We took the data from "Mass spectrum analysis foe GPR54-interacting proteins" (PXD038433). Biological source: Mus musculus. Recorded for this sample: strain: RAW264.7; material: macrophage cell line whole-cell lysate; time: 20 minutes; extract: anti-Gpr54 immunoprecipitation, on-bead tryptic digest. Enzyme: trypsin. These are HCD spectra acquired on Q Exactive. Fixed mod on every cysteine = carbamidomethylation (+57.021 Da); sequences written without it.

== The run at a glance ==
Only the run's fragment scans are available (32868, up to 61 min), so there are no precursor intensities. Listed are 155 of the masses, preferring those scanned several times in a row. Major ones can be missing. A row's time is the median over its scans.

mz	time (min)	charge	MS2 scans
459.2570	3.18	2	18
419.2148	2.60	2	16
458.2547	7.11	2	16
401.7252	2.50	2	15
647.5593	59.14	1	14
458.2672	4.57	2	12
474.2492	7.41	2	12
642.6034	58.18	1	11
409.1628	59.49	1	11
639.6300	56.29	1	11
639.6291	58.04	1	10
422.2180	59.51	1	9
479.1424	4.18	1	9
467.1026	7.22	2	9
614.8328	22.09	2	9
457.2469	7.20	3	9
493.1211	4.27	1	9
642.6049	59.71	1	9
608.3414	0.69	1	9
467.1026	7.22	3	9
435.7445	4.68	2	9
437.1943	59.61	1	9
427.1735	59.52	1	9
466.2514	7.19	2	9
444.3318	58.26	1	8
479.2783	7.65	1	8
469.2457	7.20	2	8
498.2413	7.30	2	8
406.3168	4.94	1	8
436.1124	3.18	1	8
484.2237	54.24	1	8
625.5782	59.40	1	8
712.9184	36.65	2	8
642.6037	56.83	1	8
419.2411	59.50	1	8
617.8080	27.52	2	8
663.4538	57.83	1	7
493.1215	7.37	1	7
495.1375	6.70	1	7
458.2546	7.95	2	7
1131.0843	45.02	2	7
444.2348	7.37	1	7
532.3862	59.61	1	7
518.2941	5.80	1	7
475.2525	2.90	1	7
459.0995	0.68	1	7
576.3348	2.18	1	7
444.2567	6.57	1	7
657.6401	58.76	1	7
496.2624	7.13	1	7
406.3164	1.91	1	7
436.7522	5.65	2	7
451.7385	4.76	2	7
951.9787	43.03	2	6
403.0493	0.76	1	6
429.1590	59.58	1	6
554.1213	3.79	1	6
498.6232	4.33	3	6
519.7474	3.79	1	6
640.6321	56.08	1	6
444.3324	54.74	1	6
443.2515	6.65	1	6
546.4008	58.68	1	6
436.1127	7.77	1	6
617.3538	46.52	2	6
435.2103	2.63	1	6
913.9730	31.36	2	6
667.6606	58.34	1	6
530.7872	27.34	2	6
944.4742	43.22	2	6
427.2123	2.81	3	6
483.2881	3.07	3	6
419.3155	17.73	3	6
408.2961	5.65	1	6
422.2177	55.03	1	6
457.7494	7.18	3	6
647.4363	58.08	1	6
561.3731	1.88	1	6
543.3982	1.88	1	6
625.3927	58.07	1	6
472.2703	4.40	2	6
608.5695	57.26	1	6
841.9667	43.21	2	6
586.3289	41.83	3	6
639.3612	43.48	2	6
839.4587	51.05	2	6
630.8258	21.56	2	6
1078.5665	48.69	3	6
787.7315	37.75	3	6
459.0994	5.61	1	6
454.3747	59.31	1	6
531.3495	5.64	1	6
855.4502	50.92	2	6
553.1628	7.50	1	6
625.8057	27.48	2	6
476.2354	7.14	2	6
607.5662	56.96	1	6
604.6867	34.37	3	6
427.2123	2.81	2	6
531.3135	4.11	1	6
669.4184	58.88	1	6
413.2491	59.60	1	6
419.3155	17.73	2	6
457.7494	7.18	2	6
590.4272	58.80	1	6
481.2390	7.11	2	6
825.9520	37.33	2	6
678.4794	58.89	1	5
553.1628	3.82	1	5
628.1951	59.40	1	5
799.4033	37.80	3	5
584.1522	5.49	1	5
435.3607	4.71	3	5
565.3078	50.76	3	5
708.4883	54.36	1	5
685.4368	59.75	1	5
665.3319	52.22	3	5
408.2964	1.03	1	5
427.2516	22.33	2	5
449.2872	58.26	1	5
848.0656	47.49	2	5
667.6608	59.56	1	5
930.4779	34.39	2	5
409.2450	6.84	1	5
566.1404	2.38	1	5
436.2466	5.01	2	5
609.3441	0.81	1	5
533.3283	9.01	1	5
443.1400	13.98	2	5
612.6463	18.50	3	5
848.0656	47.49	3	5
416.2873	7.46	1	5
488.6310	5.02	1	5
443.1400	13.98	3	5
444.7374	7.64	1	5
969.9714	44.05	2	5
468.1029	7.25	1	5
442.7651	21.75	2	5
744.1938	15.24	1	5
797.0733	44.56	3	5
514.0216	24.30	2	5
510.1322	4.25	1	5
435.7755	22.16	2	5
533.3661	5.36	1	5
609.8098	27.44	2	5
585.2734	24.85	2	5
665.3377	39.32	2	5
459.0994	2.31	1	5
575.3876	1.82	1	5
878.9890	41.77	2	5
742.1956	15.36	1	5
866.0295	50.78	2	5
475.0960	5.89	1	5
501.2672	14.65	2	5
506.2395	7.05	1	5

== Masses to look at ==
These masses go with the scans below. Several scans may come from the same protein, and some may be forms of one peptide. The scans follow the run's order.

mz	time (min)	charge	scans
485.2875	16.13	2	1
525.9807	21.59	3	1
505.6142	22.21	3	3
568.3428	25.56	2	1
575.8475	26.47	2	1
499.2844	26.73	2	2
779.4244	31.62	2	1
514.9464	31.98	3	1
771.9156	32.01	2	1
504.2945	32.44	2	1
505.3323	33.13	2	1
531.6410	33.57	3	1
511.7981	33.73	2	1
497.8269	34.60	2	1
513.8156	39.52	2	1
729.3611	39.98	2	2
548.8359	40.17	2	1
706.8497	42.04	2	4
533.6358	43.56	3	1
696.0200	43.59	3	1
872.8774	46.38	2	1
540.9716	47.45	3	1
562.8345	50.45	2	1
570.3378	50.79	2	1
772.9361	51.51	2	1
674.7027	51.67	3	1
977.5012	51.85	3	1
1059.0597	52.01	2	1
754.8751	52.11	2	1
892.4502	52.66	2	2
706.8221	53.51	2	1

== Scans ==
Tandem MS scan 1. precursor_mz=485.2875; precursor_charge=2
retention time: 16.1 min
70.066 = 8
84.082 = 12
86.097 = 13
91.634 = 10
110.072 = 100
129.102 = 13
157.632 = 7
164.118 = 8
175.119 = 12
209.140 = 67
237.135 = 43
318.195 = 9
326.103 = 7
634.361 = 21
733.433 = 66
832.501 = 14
Suggested sequence: HVVFIAQR (prob. 0.99)
Fragment ions:
y1: 175.119
y5: 634.361
y6: 733.433
y7: 832.501
b2: 237.135
b3-H2O: 318.195
a2: 209.140
Imm-L/I: 86.097
Imm-H: 110.072

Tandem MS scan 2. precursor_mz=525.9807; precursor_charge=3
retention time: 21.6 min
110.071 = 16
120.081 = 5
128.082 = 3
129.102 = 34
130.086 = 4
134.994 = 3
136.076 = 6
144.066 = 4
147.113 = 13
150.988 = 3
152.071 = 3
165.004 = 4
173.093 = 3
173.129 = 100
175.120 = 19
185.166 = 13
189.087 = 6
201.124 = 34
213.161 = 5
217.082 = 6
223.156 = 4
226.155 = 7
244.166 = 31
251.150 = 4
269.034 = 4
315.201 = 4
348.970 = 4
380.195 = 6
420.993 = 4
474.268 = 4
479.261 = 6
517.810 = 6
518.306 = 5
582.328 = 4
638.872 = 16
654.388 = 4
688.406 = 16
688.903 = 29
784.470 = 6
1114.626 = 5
Suggested sequence: SLVIEHIQVNKAPK (prob. 0.99)
Fragment ions:
y1: 147.113
y2: 244.166
y3: 315.201
y7: 784.470
y9²⁺: 517.810
y10²⁺: 582.328
y11²⁺: 638.872
y12²⁺: 688.406
b2: 201.124
y1-H2O: 129.102
y1-NH3: 130.086
y2-H2O: 226.155
a2: 173.129
int(LV-CO): 185.166
int(LV): 213.161
int(HI-CO): 223.156
int(HI): 251.150
int(IEH): 380.195
int(VIEH): 479.261
Imm-H: 110.071

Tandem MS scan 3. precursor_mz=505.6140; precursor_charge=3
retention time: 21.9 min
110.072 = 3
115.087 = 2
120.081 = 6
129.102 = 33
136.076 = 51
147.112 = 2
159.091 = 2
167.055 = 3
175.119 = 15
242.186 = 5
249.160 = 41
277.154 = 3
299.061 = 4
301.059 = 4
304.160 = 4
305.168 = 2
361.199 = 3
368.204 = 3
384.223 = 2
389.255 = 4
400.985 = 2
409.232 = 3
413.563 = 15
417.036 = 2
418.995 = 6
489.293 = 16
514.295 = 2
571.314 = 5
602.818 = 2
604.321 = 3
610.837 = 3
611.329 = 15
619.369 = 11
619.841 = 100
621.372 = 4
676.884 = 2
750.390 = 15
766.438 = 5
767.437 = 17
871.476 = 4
Suggested sequence: YIPNRGPLDKWR (prob. 0.99)
Fragment ions:
y1: 175.119
y2: 361.199
y3: 489.293
y4: 604.321
y7: 871.476
y8²⁺: 514.295
y9²⁺: 571.314
y10²⁺: 619.841
y10³⁺: 413.563
b2: 277.154
y10-H2O²⁺: 610.837
y10-NH3²⁺: 611.329
a2: 249.160
int(PNR): 368.204
Imm-Y: 136.076
Imm-W: 159.091

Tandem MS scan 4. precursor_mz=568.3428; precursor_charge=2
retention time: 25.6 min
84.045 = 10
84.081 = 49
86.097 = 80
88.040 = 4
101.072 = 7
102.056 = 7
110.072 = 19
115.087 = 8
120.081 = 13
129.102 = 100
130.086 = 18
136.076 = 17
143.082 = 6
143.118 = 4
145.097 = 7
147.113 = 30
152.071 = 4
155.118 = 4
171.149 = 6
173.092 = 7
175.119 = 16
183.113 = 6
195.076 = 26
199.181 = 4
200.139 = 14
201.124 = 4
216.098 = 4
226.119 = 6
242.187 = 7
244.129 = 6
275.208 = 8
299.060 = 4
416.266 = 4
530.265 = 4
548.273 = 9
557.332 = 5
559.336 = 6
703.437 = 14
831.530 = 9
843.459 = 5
Suggested sequence: (+27.99)-YLKDVTLKK (prob. 0.85)
Fragment ions:
y1: 147.113
y2: 275.208
y6: 703.437
y7: 831.530
y7²⁺: 416.266
b4: 548.273
y1-H2O: 129.102
y1-NH3: 130.086
b4-H2O: 530.265
b7-H2O: 843.459
p-H2O²⁺: 559.336
Imm-K-NH3: 84.081
Imm-L/I: 86.097
Imm-D: 88.040
Imm-Y: 136.076

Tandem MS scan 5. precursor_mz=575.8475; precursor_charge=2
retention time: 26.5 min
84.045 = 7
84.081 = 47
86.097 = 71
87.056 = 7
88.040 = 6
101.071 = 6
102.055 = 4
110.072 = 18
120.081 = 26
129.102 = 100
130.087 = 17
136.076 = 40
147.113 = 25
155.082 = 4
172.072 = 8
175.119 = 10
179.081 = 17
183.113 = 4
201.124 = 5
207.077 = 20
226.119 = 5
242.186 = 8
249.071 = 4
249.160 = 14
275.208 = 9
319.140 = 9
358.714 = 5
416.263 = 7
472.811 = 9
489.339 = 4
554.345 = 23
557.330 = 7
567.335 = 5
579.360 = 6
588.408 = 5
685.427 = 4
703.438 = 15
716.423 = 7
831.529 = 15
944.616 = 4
Relative to scan 4, this peptide measures about 15.01 Da heavier. Shared peaks include scan 4's y1, y2, y6 and y7.
Suggested sequence: (+43.01)-YLKDVTLKK (prob. 0.90)
Fragment ions:
y1: 147.113
y2: 275.208
y4: 489.339
y5: 588.408
y6: 703.438
y7: 831.529
y8: 944.616
y8²⁺: 472.811
b1: 207.077
y1-H2O: 129.102
y1-NH3: 130.087
y6-H2O: 685.427
a1: 179.081
p-NH3²⁺: 567.335
int(VT-H2O): 183.113
int(VT): 201.124
int(LK): 242.186
Imm-K-NH3: 84.081
Imm-L/I: 86.097
Imm-D: 88.040
Imm-Y: 136.076

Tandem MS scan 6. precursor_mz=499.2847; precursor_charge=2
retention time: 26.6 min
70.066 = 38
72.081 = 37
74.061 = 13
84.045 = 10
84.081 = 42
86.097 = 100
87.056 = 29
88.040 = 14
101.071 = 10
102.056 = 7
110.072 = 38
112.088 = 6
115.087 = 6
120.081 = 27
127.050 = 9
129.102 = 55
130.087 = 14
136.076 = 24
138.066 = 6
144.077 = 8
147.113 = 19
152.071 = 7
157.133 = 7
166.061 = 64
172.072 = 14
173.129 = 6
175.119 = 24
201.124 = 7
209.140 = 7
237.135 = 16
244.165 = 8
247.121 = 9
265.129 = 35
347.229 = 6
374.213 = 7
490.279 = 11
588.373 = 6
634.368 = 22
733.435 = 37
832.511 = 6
Relative to scan 1, this peptide measures about 27.99 Da heavier. The peaks in common include that scan's y1, y5, y6 and y7. Shifted by that mass: scan 1's b2 to 265.129.
Suggested sequence: (+27.99)-HVVFIAQR (prob. 0.85)
Fragment ions:
y1: 175.119
y3: 374.213
y5: 634.368
y6: 733.435
y7: 832.511
b1: 166.061
b2: 265.129
b2-H2O: 247.121
a1: 138.066
a2: 237.135
p-H2O²⁺: 490.279
Imm-V: 72.081
Imm-Q-NH3: 84.045
Imm-L/I: 86.097
Imm-Q: 101.071
Imm-H: 110.072
Imm-R-NH3: 112.088
Imm-F: 120.081

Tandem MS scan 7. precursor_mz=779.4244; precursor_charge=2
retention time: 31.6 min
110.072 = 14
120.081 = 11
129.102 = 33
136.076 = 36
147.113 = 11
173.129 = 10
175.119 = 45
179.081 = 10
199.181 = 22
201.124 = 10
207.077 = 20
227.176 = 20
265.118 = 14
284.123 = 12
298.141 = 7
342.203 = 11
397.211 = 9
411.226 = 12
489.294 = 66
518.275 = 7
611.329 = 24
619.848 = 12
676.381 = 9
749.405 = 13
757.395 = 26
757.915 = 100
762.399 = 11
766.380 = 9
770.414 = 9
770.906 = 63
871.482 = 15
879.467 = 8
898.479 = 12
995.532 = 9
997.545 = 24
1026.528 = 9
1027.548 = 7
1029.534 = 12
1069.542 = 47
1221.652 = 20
Suggested sequence: (+43.01)-YIPNRGPLDKWR (prob. 0.40)
Fragment ions:
y1: 175.119
y3: 489.294
y7: 871.482
y10²⁺: 619.848
y11²⁺: 676.381
b1: 207.077
b9: 1069.542
y10-NH3: 1221.652
y10-NH3²⁺: 611.329
a1: 179.081
p-H2O²⁺: 770.414
p-NH3²⁺: 770.906
Imm-Y: 136.076

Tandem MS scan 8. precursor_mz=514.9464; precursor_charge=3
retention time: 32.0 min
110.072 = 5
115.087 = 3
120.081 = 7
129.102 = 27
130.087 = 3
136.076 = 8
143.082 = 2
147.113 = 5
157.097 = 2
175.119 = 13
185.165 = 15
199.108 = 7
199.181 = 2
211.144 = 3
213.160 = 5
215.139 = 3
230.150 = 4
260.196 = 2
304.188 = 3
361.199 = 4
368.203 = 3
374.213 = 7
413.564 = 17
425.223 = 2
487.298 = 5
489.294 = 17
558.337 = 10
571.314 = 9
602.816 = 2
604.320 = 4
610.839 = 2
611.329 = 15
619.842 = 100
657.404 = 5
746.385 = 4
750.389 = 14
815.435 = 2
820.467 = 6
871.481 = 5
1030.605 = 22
Compared with scan 3, this peptide measures about 28.00 Da heavier. The peaks in common include scan 3's y1, y2, y3, y4, y7, y9²⁺, y10²⁺ and y10³⁺.
Suggested sequence: (+27.99)-YIPNRGPLDKWR (prob. 0.85)
Fragment ions:
y1: 175.119
y2: 361.199
y3: 489.294
y4: 604.320
y7: 871.481
y9²⁺: 571.314
y10²⁺: 619.842
y10³⁺: 413.564
y10-H2O²⁺: 610.839
y10-NH3²⁺: 611.329
int(IP): 211.144
int(PNR): 368.203
int(PNRG): 425.223
Imm-Y: 136.076

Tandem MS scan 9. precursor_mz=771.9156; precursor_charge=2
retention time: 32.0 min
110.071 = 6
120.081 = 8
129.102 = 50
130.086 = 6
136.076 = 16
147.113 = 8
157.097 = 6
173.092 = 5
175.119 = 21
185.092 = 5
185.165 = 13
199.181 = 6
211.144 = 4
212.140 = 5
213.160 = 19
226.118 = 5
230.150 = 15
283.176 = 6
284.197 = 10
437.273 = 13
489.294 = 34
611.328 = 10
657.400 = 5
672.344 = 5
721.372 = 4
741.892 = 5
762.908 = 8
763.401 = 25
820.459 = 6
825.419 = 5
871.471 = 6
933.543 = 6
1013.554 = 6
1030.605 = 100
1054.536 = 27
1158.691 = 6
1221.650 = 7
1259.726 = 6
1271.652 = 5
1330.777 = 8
Suggested sequence: (+27.99)-YIPNRGPLDKWR (prob. 0.40)
Fragment ions:
y1: 175.119
y3: 489.294
y7: 871.471
b5: 672.344
b9: 1054.536
y10-NH3: 1221.650
y10-NH3²⁺: 611.328
p-H2O²⁺: 762.908
p-NH3²⁺: 763.401
Imm-Y: 136.076

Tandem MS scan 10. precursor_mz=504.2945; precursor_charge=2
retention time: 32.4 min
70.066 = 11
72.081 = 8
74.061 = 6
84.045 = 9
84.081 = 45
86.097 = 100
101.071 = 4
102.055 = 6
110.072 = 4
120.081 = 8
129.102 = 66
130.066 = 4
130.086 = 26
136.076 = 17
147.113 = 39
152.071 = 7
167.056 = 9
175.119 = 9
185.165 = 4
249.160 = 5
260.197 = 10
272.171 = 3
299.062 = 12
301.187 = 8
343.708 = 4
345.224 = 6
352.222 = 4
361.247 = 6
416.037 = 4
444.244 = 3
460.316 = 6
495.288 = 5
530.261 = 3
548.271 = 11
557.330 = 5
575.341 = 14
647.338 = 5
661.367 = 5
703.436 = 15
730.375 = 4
Against scan 4, the neutral mass is about 128.10 Da lighter. Shared peaks include scan 4's b4 and y1. Moved by the same mass, divided by the ion's charge: that scan's y6 to 575.341 (y5 here), y7 to 703.436 (y6 here), y7²⁺ to 352.222 (y6²⁺ here).
Suggested sequence: (+27.99)-YLKDVTLK (prob. 0.90)
Fragment ions:
y1: 147.113
y2: 260.197
y3: 361.247
y4: 460.316
y5: 575.341
y6: 703.436
y6²⁺: 352.222
b4: 548.271
b5: 647.338
y1-H2O: 129.102
y1-NH3: 130.086
y5-H2O: 557.330
y6-NH3²⁺: 343.708
b4-H2O: 530.261
b6-H2O: 730.375
p-H2O²⁺: 495.288
int(KDVT): 444.244
Imm-V: 72.081
Imm-T: 74.061
Imm-K-NH3: 84.081
Imm-L/I: 86.097
Imm-Y: 136.076

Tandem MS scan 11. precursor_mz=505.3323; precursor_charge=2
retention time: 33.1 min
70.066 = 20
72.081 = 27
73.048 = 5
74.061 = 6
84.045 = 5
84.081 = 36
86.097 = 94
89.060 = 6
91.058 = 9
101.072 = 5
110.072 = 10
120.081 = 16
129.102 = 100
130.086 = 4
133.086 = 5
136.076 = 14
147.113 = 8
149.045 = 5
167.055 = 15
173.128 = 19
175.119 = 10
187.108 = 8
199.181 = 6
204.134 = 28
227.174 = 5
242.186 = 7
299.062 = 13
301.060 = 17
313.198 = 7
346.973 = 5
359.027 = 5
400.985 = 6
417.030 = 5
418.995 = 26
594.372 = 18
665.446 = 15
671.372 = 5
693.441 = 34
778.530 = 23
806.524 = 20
Suggested sequence: (+43.01)-LRPIAVIKG (prob. 0.75)
Fragment ions:
y2: 204.134
b2: 313.198
b5: 594.372
b6: 693.441
b7: 806.524
y2-NH3: 187.108
a1: 129.102
a6: 665.446
a7: 778.530
int(IK): 242.186
Imm-P: 70.066
Imm-V: 72.081
Imm-K-NH3: 84.081
Imm-L/I: 86.097

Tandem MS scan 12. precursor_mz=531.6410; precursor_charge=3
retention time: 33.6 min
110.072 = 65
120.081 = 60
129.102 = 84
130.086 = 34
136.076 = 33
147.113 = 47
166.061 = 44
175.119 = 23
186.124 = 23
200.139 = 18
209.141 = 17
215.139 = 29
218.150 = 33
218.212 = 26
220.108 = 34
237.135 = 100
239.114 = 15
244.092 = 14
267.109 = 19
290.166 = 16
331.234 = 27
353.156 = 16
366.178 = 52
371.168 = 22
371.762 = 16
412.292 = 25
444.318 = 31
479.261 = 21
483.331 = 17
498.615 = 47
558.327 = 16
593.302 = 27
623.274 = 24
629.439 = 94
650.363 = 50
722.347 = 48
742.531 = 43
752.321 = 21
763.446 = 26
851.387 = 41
Suggested sequence: VHELNEEIGKLLAK (prob. 0.99)
Fragment ions:
y1: 147.113
y2: 218.150
y3: 331.234
y4: 444.318
y6: 629.439
y7²⁺: 371.762
y13³⁺: 498.615
b2: 237.135
b3: 366.178
b4: 479.261
b5: 593.302
b6: 722.347
b7: 851.387
y1-H2O: 129.102
y1-NH3: 130.086
y2-H2O: 200.139
a2: 209.141
int(GK): 186.124
int(HE-CO): 239.114
int(NE): 244.092
int(HE): 267.109
int(IGKL): 412.292
Imm-H: 110.072

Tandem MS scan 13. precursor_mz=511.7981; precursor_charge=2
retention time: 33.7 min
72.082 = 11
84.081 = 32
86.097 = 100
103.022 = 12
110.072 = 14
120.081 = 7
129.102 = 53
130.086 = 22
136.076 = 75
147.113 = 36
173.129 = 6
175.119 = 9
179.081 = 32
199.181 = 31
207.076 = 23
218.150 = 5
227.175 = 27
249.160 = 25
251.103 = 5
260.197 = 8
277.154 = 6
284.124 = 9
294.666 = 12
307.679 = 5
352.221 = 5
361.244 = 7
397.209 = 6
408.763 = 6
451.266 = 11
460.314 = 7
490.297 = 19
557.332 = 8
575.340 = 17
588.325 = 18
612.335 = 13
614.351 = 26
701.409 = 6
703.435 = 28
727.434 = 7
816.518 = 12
Relative to scan 5, this peptide measures about 128.10 Da lighter. The peaks in common include that scan's b1 and y1. Moved by the same mass: scan 5's y4 to 361.244 (y3 here), y5 to 460.314 (y4 here), y6 to 575.340 (y5 here), y7 to 703.435 (y6 here), y8 to 816.518 (y7 here).
Suggested sequence: (+43.01)-YLKDVTLK (prob. 0.90)
Fragment ions:
y1: 147.113
y2: 260.197
y3: 361.244
y4: 460.314
y5: 575.340
y6: 703.435
y6²⁺: 352.221
y7: 816.518
y7²⁺: 408.763
b1: 207.076
y1-H2O: 129.102
y1-NH3: 130.086
y5-H2O: 557.332
a1: 179.081
Imm-V: 72.082
Imm-K-NH3: 84.081
Imm-L/I: 86.097
Imm-Y: 136.076

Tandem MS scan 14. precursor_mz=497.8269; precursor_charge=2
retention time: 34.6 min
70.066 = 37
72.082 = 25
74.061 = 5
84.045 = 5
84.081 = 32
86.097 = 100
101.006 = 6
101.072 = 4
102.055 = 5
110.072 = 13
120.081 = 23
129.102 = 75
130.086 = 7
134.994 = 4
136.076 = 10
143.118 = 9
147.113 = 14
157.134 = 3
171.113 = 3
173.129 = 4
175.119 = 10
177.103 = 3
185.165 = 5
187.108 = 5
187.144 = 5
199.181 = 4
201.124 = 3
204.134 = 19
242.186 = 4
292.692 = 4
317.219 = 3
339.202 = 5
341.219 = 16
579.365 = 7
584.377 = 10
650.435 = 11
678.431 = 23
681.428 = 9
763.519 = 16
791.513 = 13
Suggested sequence: no confident match

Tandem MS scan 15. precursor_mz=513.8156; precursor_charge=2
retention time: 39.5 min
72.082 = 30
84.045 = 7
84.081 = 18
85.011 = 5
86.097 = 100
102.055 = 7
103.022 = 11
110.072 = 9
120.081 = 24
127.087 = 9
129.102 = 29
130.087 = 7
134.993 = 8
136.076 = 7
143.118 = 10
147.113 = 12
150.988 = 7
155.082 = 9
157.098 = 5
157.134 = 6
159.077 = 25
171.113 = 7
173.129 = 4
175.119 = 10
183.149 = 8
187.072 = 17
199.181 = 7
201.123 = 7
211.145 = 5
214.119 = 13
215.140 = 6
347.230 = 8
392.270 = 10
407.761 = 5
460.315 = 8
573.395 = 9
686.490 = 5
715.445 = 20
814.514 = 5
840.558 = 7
Suggested sequence: DAGPLLISLK (prob. 0.99)
Fragment ions:
y1: 147.113
y3: 347.230
y4: 460.315
y5: 573.395
y6: 686.490
y7²⁺: 392.270
y8: 840.558
b2: 187.072
y1-H2O: 129.102
y1-NH3: 130.087
a2: 159.077
int(GP-CO): 127.087
int(GP): 155.082
int(IS-CO): 173.129
int(PL-CO): 183.149
int(IS): 201.123
int(PL): 211.145
Imm-K-NH3: 84.081
Imm-L/I: 86.097

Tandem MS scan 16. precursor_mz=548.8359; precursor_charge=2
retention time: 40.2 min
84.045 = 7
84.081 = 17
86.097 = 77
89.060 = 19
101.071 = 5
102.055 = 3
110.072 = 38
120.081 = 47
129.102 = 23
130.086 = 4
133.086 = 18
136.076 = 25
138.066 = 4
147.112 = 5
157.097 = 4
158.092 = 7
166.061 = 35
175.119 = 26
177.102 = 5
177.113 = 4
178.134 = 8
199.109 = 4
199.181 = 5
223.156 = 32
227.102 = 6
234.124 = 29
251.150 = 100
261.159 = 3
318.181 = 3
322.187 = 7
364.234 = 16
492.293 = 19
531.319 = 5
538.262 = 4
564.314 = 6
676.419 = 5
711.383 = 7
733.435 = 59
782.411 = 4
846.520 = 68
Suggested sequence: LHLGFIQIR (prob. 0.99)
Fragment ions:
y1: 175.119
y5: 676.419
y6: 733.435
y7: 846.520
y8²⁺: 492.293
b2: 251.150
b3: 364.234
y1-NH3: 158.092
a2: 223.156
int(FI): 261.159
int(LGF): 318.181
Imm-Q-NH3: 84.045
Imm-L/I: 86.097
Imm-Q: 101.071
Imm-H: 110.072
Imm-F: 120.081

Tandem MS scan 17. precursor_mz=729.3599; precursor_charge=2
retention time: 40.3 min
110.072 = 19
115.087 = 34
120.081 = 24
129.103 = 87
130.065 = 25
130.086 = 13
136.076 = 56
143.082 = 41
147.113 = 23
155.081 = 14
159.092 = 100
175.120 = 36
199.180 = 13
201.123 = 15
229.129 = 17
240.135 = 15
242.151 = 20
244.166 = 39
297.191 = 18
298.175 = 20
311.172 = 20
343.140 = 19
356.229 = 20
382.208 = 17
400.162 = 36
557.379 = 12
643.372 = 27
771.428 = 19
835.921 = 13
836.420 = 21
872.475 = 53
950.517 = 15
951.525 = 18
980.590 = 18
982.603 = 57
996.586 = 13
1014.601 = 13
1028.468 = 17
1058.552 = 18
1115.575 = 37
Suggested sequence: (+27.99)-QWGWTQGRWPK (prob. 0.90)
Fragment ions:
y1: 147.113
y2: 244.166
y5: 643.372
y6: 771.428
y7: 872.475
y8: 1058.552
y9: 1115.575
b2: 343.140
b3: 400.162
b8: 1028.468
y1-H2O: 129.103
y1-NH3: 130.086
Imm-W: 159.092

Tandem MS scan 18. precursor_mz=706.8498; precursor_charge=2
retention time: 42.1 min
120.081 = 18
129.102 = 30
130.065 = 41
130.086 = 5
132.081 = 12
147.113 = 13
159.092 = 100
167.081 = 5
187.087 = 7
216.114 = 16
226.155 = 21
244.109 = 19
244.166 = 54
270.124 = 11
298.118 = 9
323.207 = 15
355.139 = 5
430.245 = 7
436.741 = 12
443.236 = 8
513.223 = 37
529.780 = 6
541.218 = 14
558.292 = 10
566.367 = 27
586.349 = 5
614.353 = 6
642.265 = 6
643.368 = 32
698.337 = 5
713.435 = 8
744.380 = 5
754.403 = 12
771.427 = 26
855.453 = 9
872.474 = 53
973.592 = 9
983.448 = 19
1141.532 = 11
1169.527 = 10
Against scan 17, this peptide measures about 45.02 Da lighter. Recurring here: scan 17's y1, y2, y5, y6 and y7. Shifted by that mass: scan 17's b2 to 298.118, b3 to 355.139, b8 to 983.448.
Suggested sequence: (-17.03)-QWGWTQGRWPK (prob. 0.99)
Fragment ions:
y1: 147.113
y2: 244.166
y3: 430.245
y4: 586.349
y5: 643.368
y6: 771.427
y7: 872.474
y7²⁺: 436.741
y8²⁺: 529.780
y9²⁺: 558.292
b2: 298.118
b3: 355.139
b4: 541.218
b5: 642.265
b8: 983.448
b9: 1169.527
y1-H2O: 129.102
y1-NH3: 130.086
y2-H2O: 226.155
y6-NH3: 754.403
y7-NH3: 855.453
a2: 270.124
a4: 513.223
a9: 1141.532
p-NH3²⁺: 698.337
int(WG-CO): 216.114
int(WG): 244.109
int(TQGR): 443.236
Imm-W: 159.092

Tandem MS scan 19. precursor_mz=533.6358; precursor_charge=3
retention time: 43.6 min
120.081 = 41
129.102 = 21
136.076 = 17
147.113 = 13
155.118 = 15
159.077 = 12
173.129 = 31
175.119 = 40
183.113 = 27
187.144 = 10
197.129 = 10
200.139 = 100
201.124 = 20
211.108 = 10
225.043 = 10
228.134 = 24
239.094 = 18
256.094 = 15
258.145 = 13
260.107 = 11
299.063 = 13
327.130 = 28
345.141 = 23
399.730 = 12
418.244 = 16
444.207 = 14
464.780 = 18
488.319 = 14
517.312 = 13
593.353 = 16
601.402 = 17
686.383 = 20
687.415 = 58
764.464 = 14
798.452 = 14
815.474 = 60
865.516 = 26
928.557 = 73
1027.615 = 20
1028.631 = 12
Suggested sequence: NLDASAVIQGLVKDR (prob. 0.99)
Fragment ions:
y1: 175.119
y3: 418.244
y4: 517.312
y6: 687.415
y7: 815.474
y8: 928.557
y8²⁺: 464.780
y11²⁺: 593.353
y13²⁺: 686.383
b2: 228.134
y7-NH3: 798.452
y7-NH3²⁺: 399.730
b2-NH3: 211.108
a2: 200.139
int(AS): 159.077
int(SAV): 258.145
int(DASA): 345.141

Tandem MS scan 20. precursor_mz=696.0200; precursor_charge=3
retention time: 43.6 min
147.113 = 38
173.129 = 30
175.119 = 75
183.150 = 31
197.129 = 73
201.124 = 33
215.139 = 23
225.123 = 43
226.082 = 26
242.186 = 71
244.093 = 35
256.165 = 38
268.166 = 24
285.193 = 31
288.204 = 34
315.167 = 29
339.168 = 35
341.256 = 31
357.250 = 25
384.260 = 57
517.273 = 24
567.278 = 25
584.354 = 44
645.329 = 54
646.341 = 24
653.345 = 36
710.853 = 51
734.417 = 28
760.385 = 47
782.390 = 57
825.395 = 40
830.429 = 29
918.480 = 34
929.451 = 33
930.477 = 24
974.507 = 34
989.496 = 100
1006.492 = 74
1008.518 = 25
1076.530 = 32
Suggested sequence: (-17.03)-QIENVVDKTFFHQENVR (prob. 0.99)
Fragment ions:
y1: 175.119
y4: 517.273
y5: 645.329
y6: 782.390
y7: 929.451
y8: 1076.530
y10²⁺: 653.345
y11²⁺: 710.853
y12²⁺: 760.385
b2: 225.123
b5: 567.278
a2: 197.129

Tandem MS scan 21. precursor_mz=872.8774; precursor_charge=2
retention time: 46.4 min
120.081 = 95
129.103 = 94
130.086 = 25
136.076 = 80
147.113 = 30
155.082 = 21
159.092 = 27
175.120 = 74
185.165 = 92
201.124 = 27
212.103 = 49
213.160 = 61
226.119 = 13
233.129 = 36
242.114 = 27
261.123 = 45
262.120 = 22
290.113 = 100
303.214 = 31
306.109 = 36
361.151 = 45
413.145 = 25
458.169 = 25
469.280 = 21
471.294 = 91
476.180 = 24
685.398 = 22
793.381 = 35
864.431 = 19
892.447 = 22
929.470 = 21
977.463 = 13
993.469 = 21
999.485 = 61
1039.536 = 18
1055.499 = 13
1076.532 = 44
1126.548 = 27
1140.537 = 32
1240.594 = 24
Suggested sequence: (+27.99)-FNADEFEDM(+15.99)VAEKR (prob. 0.85)
Fragment ions:
y1: 175.120
y2: 303.214
y7: 864.431
y8: 993.469
y9: 1140.537
b2: 290.113
b3: 361.151
b4: 476.180
y6-CH4SO: 685.398
y8-CH4SO: 929.470
y9-CH4SO: 1076.532
b4-H2O: 458.169
a2: 262.120
Imm-F: 120.081

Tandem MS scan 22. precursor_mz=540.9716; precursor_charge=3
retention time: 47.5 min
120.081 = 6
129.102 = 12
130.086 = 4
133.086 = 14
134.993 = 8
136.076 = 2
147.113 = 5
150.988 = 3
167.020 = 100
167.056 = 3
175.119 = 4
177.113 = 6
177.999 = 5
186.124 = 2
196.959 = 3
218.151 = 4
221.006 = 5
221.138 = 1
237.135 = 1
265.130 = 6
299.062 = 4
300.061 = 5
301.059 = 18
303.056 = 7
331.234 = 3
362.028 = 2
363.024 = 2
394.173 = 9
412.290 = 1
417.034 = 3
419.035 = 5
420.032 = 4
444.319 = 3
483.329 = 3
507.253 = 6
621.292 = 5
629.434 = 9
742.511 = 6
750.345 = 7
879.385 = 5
Against scan 12, the neutral mass is about 27.99 Da heavier. The peaks in common include that scan's y1, y2, y3, y4 and y6. Shifted by that mass: that scan's b2 to 265.130, b3 to 394.173, b4 to 507.253, b5 to 621.292, b6 to 750.345.
Suggested sequence: (+27.99)-VHELNEEIGKLLAK (prob. 0.85)
Fragment ions:
y1: 147.113
y2: 218.151
y3: 331.234
y4: 444.319
y6: 629.434
y7: 742.511
b2: 265.130
b3: 394.173
b4: 507.253
b5: 621.292
b6: 750.345
b7: 879.385
y1-H2O: 129.102
y1-NH3: 130.086
a2: 237.135
int(IGKL): 412.290

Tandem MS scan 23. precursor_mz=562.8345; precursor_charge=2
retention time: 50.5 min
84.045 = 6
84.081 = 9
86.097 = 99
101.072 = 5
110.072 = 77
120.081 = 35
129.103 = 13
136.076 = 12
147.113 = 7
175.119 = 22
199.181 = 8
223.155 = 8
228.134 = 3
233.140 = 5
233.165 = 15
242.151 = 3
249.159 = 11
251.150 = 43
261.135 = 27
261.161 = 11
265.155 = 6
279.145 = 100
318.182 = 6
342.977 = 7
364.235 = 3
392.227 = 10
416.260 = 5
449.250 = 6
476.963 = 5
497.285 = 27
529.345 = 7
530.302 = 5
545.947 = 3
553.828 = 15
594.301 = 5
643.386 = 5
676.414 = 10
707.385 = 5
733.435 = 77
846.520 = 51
Compared with scan 16, this peptide measures about 28.00 Da heavier. The peaks in common include scan 16's y1, y5, y6 and y7. Shifted by that mass: scan 16's b2 to 279.145, b3 to 392.227.
Suggested sequence: (+27.99)-LHLGFIQIR (prob. 0.85)
Fragment ions:
y1: 175.119
y3: 416.260
y4: 529.345
y5: 676.414
y6: 733.435
y7: 846.520
b2: 279.145
b3: 392.227
b4: 449.250
b2-H2O: 261.135
a2: 251.150
a3: 364.235
p-H2O²⁺: 553.828
int(FI-CO): 233.165
int(IQ): 242.151
int(FI): 261.161
int(LGF): 318.182
Imm-Q-NH3: 84.045
Imm-L/I: 86.097
Imm-Q: 101.072
Imm-H: 110.072
Imm-F: 120.081

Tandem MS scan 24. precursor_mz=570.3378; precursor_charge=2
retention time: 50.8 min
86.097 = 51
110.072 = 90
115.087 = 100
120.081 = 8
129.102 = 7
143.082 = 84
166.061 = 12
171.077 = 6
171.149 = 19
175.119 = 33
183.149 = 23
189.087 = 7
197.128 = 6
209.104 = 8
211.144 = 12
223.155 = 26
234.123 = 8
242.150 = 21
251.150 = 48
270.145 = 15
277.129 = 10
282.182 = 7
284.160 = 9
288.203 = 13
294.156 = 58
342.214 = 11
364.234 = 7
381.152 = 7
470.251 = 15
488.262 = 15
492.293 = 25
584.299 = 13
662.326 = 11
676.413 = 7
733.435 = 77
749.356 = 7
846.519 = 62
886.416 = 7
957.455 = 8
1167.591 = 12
Relative to scan 16, this peptide measures about 43.00 Da heavier. The peaks in common include scan 16's y1, y5, y6, y7 and y8²⁺. Moved by the same mass: that scan's b2 to 294.156.
Suggested sequence: (+43.01)-LHLGFIQIR (prob. 0.80)
Fragment ions:
y1: 175.119
y2: 288.203
y5: 676.413
y6: 733.435
y7: 846.519
y8²⁺: 492.293
b2: 294.156
a1: 129.102
int(HL-CO): 223.155
int(IQ): 242.150
int(HL): 251.150
Imm-L/I: 86.097
Imm-H: 110.072
Imm-F: 120.081

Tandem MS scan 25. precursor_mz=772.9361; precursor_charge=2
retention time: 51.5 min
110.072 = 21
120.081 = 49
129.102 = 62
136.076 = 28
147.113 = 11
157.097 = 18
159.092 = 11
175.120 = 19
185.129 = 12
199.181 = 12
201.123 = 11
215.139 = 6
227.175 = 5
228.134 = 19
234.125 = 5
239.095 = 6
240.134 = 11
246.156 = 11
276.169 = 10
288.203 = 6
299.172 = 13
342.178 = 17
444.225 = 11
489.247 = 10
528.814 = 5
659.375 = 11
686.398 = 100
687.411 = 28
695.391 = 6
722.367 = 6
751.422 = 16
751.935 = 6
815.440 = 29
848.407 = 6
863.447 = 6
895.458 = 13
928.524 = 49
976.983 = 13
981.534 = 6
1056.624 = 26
Suggested sequence: (+43.01)-IANFKIEPPGLFR (prob. 0.85)
Fragment ions:
y1: 175.120
y6: 686.398
y7: 815.440
y8: 928.524
y9: 1056.624
y9²⁺: 528.814
y11²⁺: 659.375
b1: 157.097
b2: 228.134
b3: 342.178
b4: 489.247
a1: 129.102
int(FK): 276.169
Imm-F: 120.081

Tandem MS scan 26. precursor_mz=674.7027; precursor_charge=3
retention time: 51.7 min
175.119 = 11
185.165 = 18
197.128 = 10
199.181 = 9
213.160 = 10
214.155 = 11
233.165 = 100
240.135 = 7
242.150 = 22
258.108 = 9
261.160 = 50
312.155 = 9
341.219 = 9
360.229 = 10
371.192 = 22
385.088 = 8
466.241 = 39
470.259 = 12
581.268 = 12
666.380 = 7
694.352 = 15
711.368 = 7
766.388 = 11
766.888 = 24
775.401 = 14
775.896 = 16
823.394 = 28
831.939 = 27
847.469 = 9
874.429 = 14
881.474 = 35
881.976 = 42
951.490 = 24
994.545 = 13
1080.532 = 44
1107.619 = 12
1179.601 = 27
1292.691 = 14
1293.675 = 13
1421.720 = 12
Suggested sequence: FIVLQELVEKEIDYQR (prob. 0.99)
Fragment ions:
y1: 175.119
y3: 466.241
y4: 581.268
y5: 694.352
y6: 823.394
y7: 951.490
y8: 1080.532
y9: 1179.601
y10: 1292.691
y11: 1421.720
y11²⁺: 711.368
y12²⁺: 775.401
y13²⁺: 831.939
y14²⁺: 881.474
b2: 261.160
b3: 360.229
y12-H2O²⁺: 766.388
y12-NH3²⁺: 766.888
a2: 233.165
int(IV-CO): 185.165
int(IV): 213.160
int(LQ-CO): 214.155
int(LQ): 242.150
int(QE): 258.108
int(VLQ): 341.219
int(LQE): 371.192
int(VLQE): 470.259
y12²⁺ iso1: 775.896
y14²⁺ iso1: 881.976

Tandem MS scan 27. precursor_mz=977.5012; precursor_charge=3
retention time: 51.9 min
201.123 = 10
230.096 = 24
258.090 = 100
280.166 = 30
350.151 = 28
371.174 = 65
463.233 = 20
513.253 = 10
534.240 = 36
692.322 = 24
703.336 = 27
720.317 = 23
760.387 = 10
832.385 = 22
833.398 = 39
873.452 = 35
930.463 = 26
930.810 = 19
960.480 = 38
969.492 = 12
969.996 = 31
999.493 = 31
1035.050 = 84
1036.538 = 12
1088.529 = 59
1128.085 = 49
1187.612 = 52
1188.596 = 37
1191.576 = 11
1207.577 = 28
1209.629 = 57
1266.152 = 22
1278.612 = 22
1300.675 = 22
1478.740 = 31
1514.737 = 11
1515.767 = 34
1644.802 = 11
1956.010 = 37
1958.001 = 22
Suggested sequence: AAPCIYWLPLTESQIVQKEAEQAER (prob. 0.99)
Fragment ions:
y6: 703.336
y7: 832.385
y8: 960.480
y9: 1088.529
y10: 1187.612
y11: 1300.675
y13: 1515.767
y14: 1644.802
y15²⁺: 873.452
y17: 1956.010
y18²⁺: 1035.050
y19²⁺: 1128.085
y20²⁺: 1209.629
y21²⁺: 1266.152
b5: 513.253
y17-H2O²⁺: 969.492
y17-NH3²⁺: 969.996
int(PC-CO): 230.096
int(PC): 258.090
int(YW): 350.151
int(PCI): 371.174
int(IYW): 463.233
int(PCIY): 534.240
int(PCIYW): 720.317
int(PCIYWL): 833.398

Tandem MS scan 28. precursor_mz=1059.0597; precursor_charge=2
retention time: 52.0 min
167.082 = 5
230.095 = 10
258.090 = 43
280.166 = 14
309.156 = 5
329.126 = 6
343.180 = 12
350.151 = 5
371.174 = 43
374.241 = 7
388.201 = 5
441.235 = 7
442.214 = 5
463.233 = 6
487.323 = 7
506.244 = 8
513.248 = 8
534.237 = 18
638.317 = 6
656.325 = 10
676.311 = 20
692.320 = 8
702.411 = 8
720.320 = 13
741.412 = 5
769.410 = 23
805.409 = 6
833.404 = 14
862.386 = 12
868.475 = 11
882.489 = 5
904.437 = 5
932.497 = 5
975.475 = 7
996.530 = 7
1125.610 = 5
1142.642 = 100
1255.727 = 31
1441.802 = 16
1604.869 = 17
Compared with scan 27, the neutral mass is about 813.38 Da lighter. Recurring here: scan 27's b5. Moved by the same mass: scan 27's y10 to 374.241 (y3 here), y17 to 1142.642 (y10 here).
Suggested sequence: AAPCIYWLPLTESQIVQK (prob. 0.90)
Fragment ions:
y3: 374.241
y4: 487.323
y6: 702.411
y8: 932.497
y10: 1142.642
y11: 1255.727
y12: 1441.802
y13: 1604.869
b5: 513.248
b6: 676.311
b7: 862.386
b8: 975.475
y10-NH3: 1125.610
int(PC-CO): 230.095
int(PC): 258.090
int(APC): 329.126
int(YW): 350.151
int(PCI): 371.174
int(PLTE): 441.235
int(APCI): 442.214
int(IYW): 463.233
int(PCIY): 534.237
int(PLTESQ): 656.325
int(PCIYW): 720.320
int(PCIYWL): 833.404

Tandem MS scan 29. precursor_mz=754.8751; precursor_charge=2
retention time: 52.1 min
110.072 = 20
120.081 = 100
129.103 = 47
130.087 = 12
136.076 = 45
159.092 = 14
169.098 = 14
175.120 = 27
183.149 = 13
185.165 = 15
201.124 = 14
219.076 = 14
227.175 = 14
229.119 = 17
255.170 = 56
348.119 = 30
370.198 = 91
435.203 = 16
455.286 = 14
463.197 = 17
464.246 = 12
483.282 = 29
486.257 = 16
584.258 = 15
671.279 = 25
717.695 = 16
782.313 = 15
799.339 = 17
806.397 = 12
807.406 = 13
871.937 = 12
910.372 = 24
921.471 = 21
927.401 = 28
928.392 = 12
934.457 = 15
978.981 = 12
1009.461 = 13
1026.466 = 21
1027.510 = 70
Suggested sequence: (+27.99)-LLDLVQQSCNYK (prob. 0.85)
Fragment ions:
y5: 671.279
y6: 799.339
y7: 927.401
y8: 1026.466
b2: 255.170
b3: 370.198
b4: 483.282
y1-H2O: 129.103
y1-NH3: 130.087
y6-NH3: 782.313
y7-NH3: 910.372
a2: 227.175
a4: 455.286
int(LD-CO): 201.124
int(LD): 229.119
Imm-Y: 136.076

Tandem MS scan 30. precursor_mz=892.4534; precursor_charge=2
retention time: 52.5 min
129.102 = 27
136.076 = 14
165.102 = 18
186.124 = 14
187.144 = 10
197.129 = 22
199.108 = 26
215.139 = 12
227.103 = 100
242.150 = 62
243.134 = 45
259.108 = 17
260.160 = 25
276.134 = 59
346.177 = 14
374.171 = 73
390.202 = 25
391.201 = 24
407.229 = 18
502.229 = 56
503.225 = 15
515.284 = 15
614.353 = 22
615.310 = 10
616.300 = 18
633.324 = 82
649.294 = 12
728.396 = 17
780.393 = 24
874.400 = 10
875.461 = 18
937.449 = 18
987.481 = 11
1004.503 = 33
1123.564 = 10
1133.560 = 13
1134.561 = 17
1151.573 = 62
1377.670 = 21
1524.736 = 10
Suggested sequence: LTGKDVNFEFPEFQL (prob. 0.99)
Fragment ions:
y2: 260.160
y3: 407.229
y5: 633.324
y6: 780.393
b2: 215.139
b5: 515.284
b6: 614.353
b7: 728.396
b8: 875.461
b9: 1004.503
b10: 1151.573
b12: 1377.670
b13: 1524.736
y2-H2O: 242.150
y2-NH3: 243.134
y3-NH3: 390.202
y5-H2O: 615.310
y5-NH3: 616.300
b2-H2O: 197.129
b9-NH3: 987.481
b10-H2O: 1133.560
a2: 187.144
int(GK): 186.124
int(PE-CO): 199.108
int(PE): 227.103
int(FQ): 276.134
int(EFP): 374.171
int(PEFQ): 502.229
b10-H2O iso1: 1134.561

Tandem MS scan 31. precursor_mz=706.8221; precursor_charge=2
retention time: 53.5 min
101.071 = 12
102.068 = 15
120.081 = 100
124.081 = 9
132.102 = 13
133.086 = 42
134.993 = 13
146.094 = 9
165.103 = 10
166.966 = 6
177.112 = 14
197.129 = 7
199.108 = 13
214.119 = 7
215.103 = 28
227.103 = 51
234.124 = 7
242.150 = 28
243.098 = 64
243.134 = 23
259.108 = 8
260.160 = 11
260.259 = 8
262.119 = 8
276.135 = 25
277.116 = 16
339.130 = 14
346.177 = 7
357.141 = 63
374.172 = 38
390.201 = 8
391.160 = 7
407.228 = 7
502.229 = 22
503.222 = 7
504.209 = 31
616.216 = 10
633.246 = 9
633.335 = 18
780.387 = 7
Compared with scan 30, the neutral mass is about 371.26 Da lighter. The peaks in common include that scan's y2, y3 and y6. Moved by the same mass: scan 30's b6 to 243.098 (b2 here), b7 to 357.141 (b3 here), b8 to 504.209 (b4 here), b9 to 633.246 (b5 here).
Suggested sequence: (+27.99)-DVNFEFPEFQL (prob. 0.80)
Fragment ions:
y1: 132.102
y2: 260.160
y3: 407.228
y6: 780.387
b2: 243.098
b3: 357.141
b4: 504.209
b5: 633.246
y2-H2O: 242.150
y2-NH3: 243.134
y3-NH3: 390.201
b3-H2O: 339.130
a2: 215.103
int(PE-CO): 199.108
int(VN): 214.119
int(PE): 227.103
int(NF-CO): 234.124
int(FE-H2O): 259.108
int(NF): 262.119
int(FQ): 276.135
int(FE): 277.116
int(EFP): 374.172
int(NFE): 391.160
int(PEFQ): 502.229
Imm-Q: 101.071
Imm-F: 120.081

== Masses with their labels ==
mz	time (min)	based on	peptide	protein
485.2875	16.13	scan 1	HVVFIAQR	Rps7
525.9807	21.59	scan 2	SLVIEHIQVNKAPK	Rpl17
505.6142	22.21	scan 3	YIPNRGPLDKWR	Rpl10
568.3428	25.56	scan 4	(+27.99)-YLKDVTLKK	Rpl17
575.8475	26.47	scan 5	(+43.01)-YLKDVTLKK	Rpl17
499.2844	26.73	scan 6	(+27.99)-HVVFIAQR	Rps7
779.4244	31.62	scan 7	(+43.01)-YIPNRGPLDKWR (only a guess)	Rpl10, if the peptide is right
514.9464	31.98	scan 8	(+27.99)-YIPNRGPLDKWR	Rpl10
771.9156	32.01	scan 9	(+27.99)-YIPNRGPLDKWR (only a guess)	Rpl10, if the peptide is right
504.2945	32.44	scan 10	(+27.99)-YLKDVTLK	Rpl17
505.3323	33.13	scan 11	(+43.01)-LRPIAVIKG (uncertain)	Rtcb, if the peptide is right
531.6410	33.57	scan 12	VHELNEEIGKLLAK	Luc7l (or a close relative)
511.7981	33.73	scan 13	(+43.01)-YLKDVTLK	Rpl17
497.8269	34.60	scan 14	unassigned	-
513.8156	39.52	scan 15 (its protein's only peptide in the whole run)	DAGPLLISLK	Coro1a (rests on one peptide)
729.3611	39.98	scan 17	(+27.99)-QWGWTQGRWPK	Rpl17
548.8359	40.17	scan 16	LHLGFIQIR	Luc7l
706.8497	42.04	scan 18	(-17.03)-QWGWTQGRWPK	Rpl17
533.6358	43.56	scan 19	NLDASAVIQGLVKDR	Wdr75
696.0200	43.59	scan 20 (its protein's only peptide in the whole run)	(-17.03)-QIENVVDKTFFHQENVR	Lsg1 (rests on one peptide)
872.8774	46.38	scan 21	(+27.99)-FNADEFEDM(+15.99)VAEKR	Rpl10
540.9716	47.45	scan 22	(+27.99)-VHELNEEIGKLLAK	Luc7l (or a close relative)
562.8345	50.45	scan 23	(+27.99)-LHLGFIQIR	Luc7l
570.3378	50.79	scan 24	(+43.01)-LHLGFIQIR (uncertain)	Luc7l, if the peptide is right
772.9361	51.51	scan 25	(+43.01)-IANFKIEPPGLFR	Top1
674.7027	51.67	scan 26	FIVLQELVEKEIDYQR	Utp15
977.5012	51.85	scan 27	AAPCIYWLPLTESQIVQKEAEQAER	Acin1
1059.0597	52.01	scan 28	AAPCIYWLPLTESQIVQK	Acin1
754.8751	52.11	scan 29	(+27.99)-LLDLVQQSCNYK	Snu13
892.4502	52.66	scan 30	LTGKDVNFEFPEFQL	Rps7
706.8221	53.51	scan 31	(+27.99)-DVNFEFPEFQL (uncertain)	Rps7, if the peptide is right

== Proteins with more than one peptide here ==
- Scans 1, 6 and 30: 2 peptides of Small ribosomal subunit protein eS7 (Rps7, P62082). These scans cover residues 91-98 and 180-194 of its 194 residues. Scan 31 may belong here too.
- Scans 2, 4, 5, 10, 13, 17 and 18: 4 peptides of Large ribosomal subunit protein uL22 (Rpl17, Q9CPR4). These scans cover residues 47-55, 75-85 and 111-124 of its 184 residues.
- Scans 3, 8 and 21: 2 peptides of Large ribosomal subunit protein uL16 (Rpl10, Q6ZWV3). These scans cover residues 176-189 and 199-210 of its 214 residues. Scans 7 and 9 may belong here too.
- Scans 12, 16, 22 and 23: 2 peptides of Putative RNA-binding protein Luc7-like 1 (Luc7l, Q9CYI4). These scans cover residues 126-139 and 214-222 of its 371 residues. 1 of the peptides could also come from a close relative. Scan 24 may belong here too.
- Scans 27 and 28: 2 peptides of Apoptotic chromatin condensation inducer in the nucleus (Acin1, Q9JIX8). These scans cover residues 1219-1243 of its 1338 residues.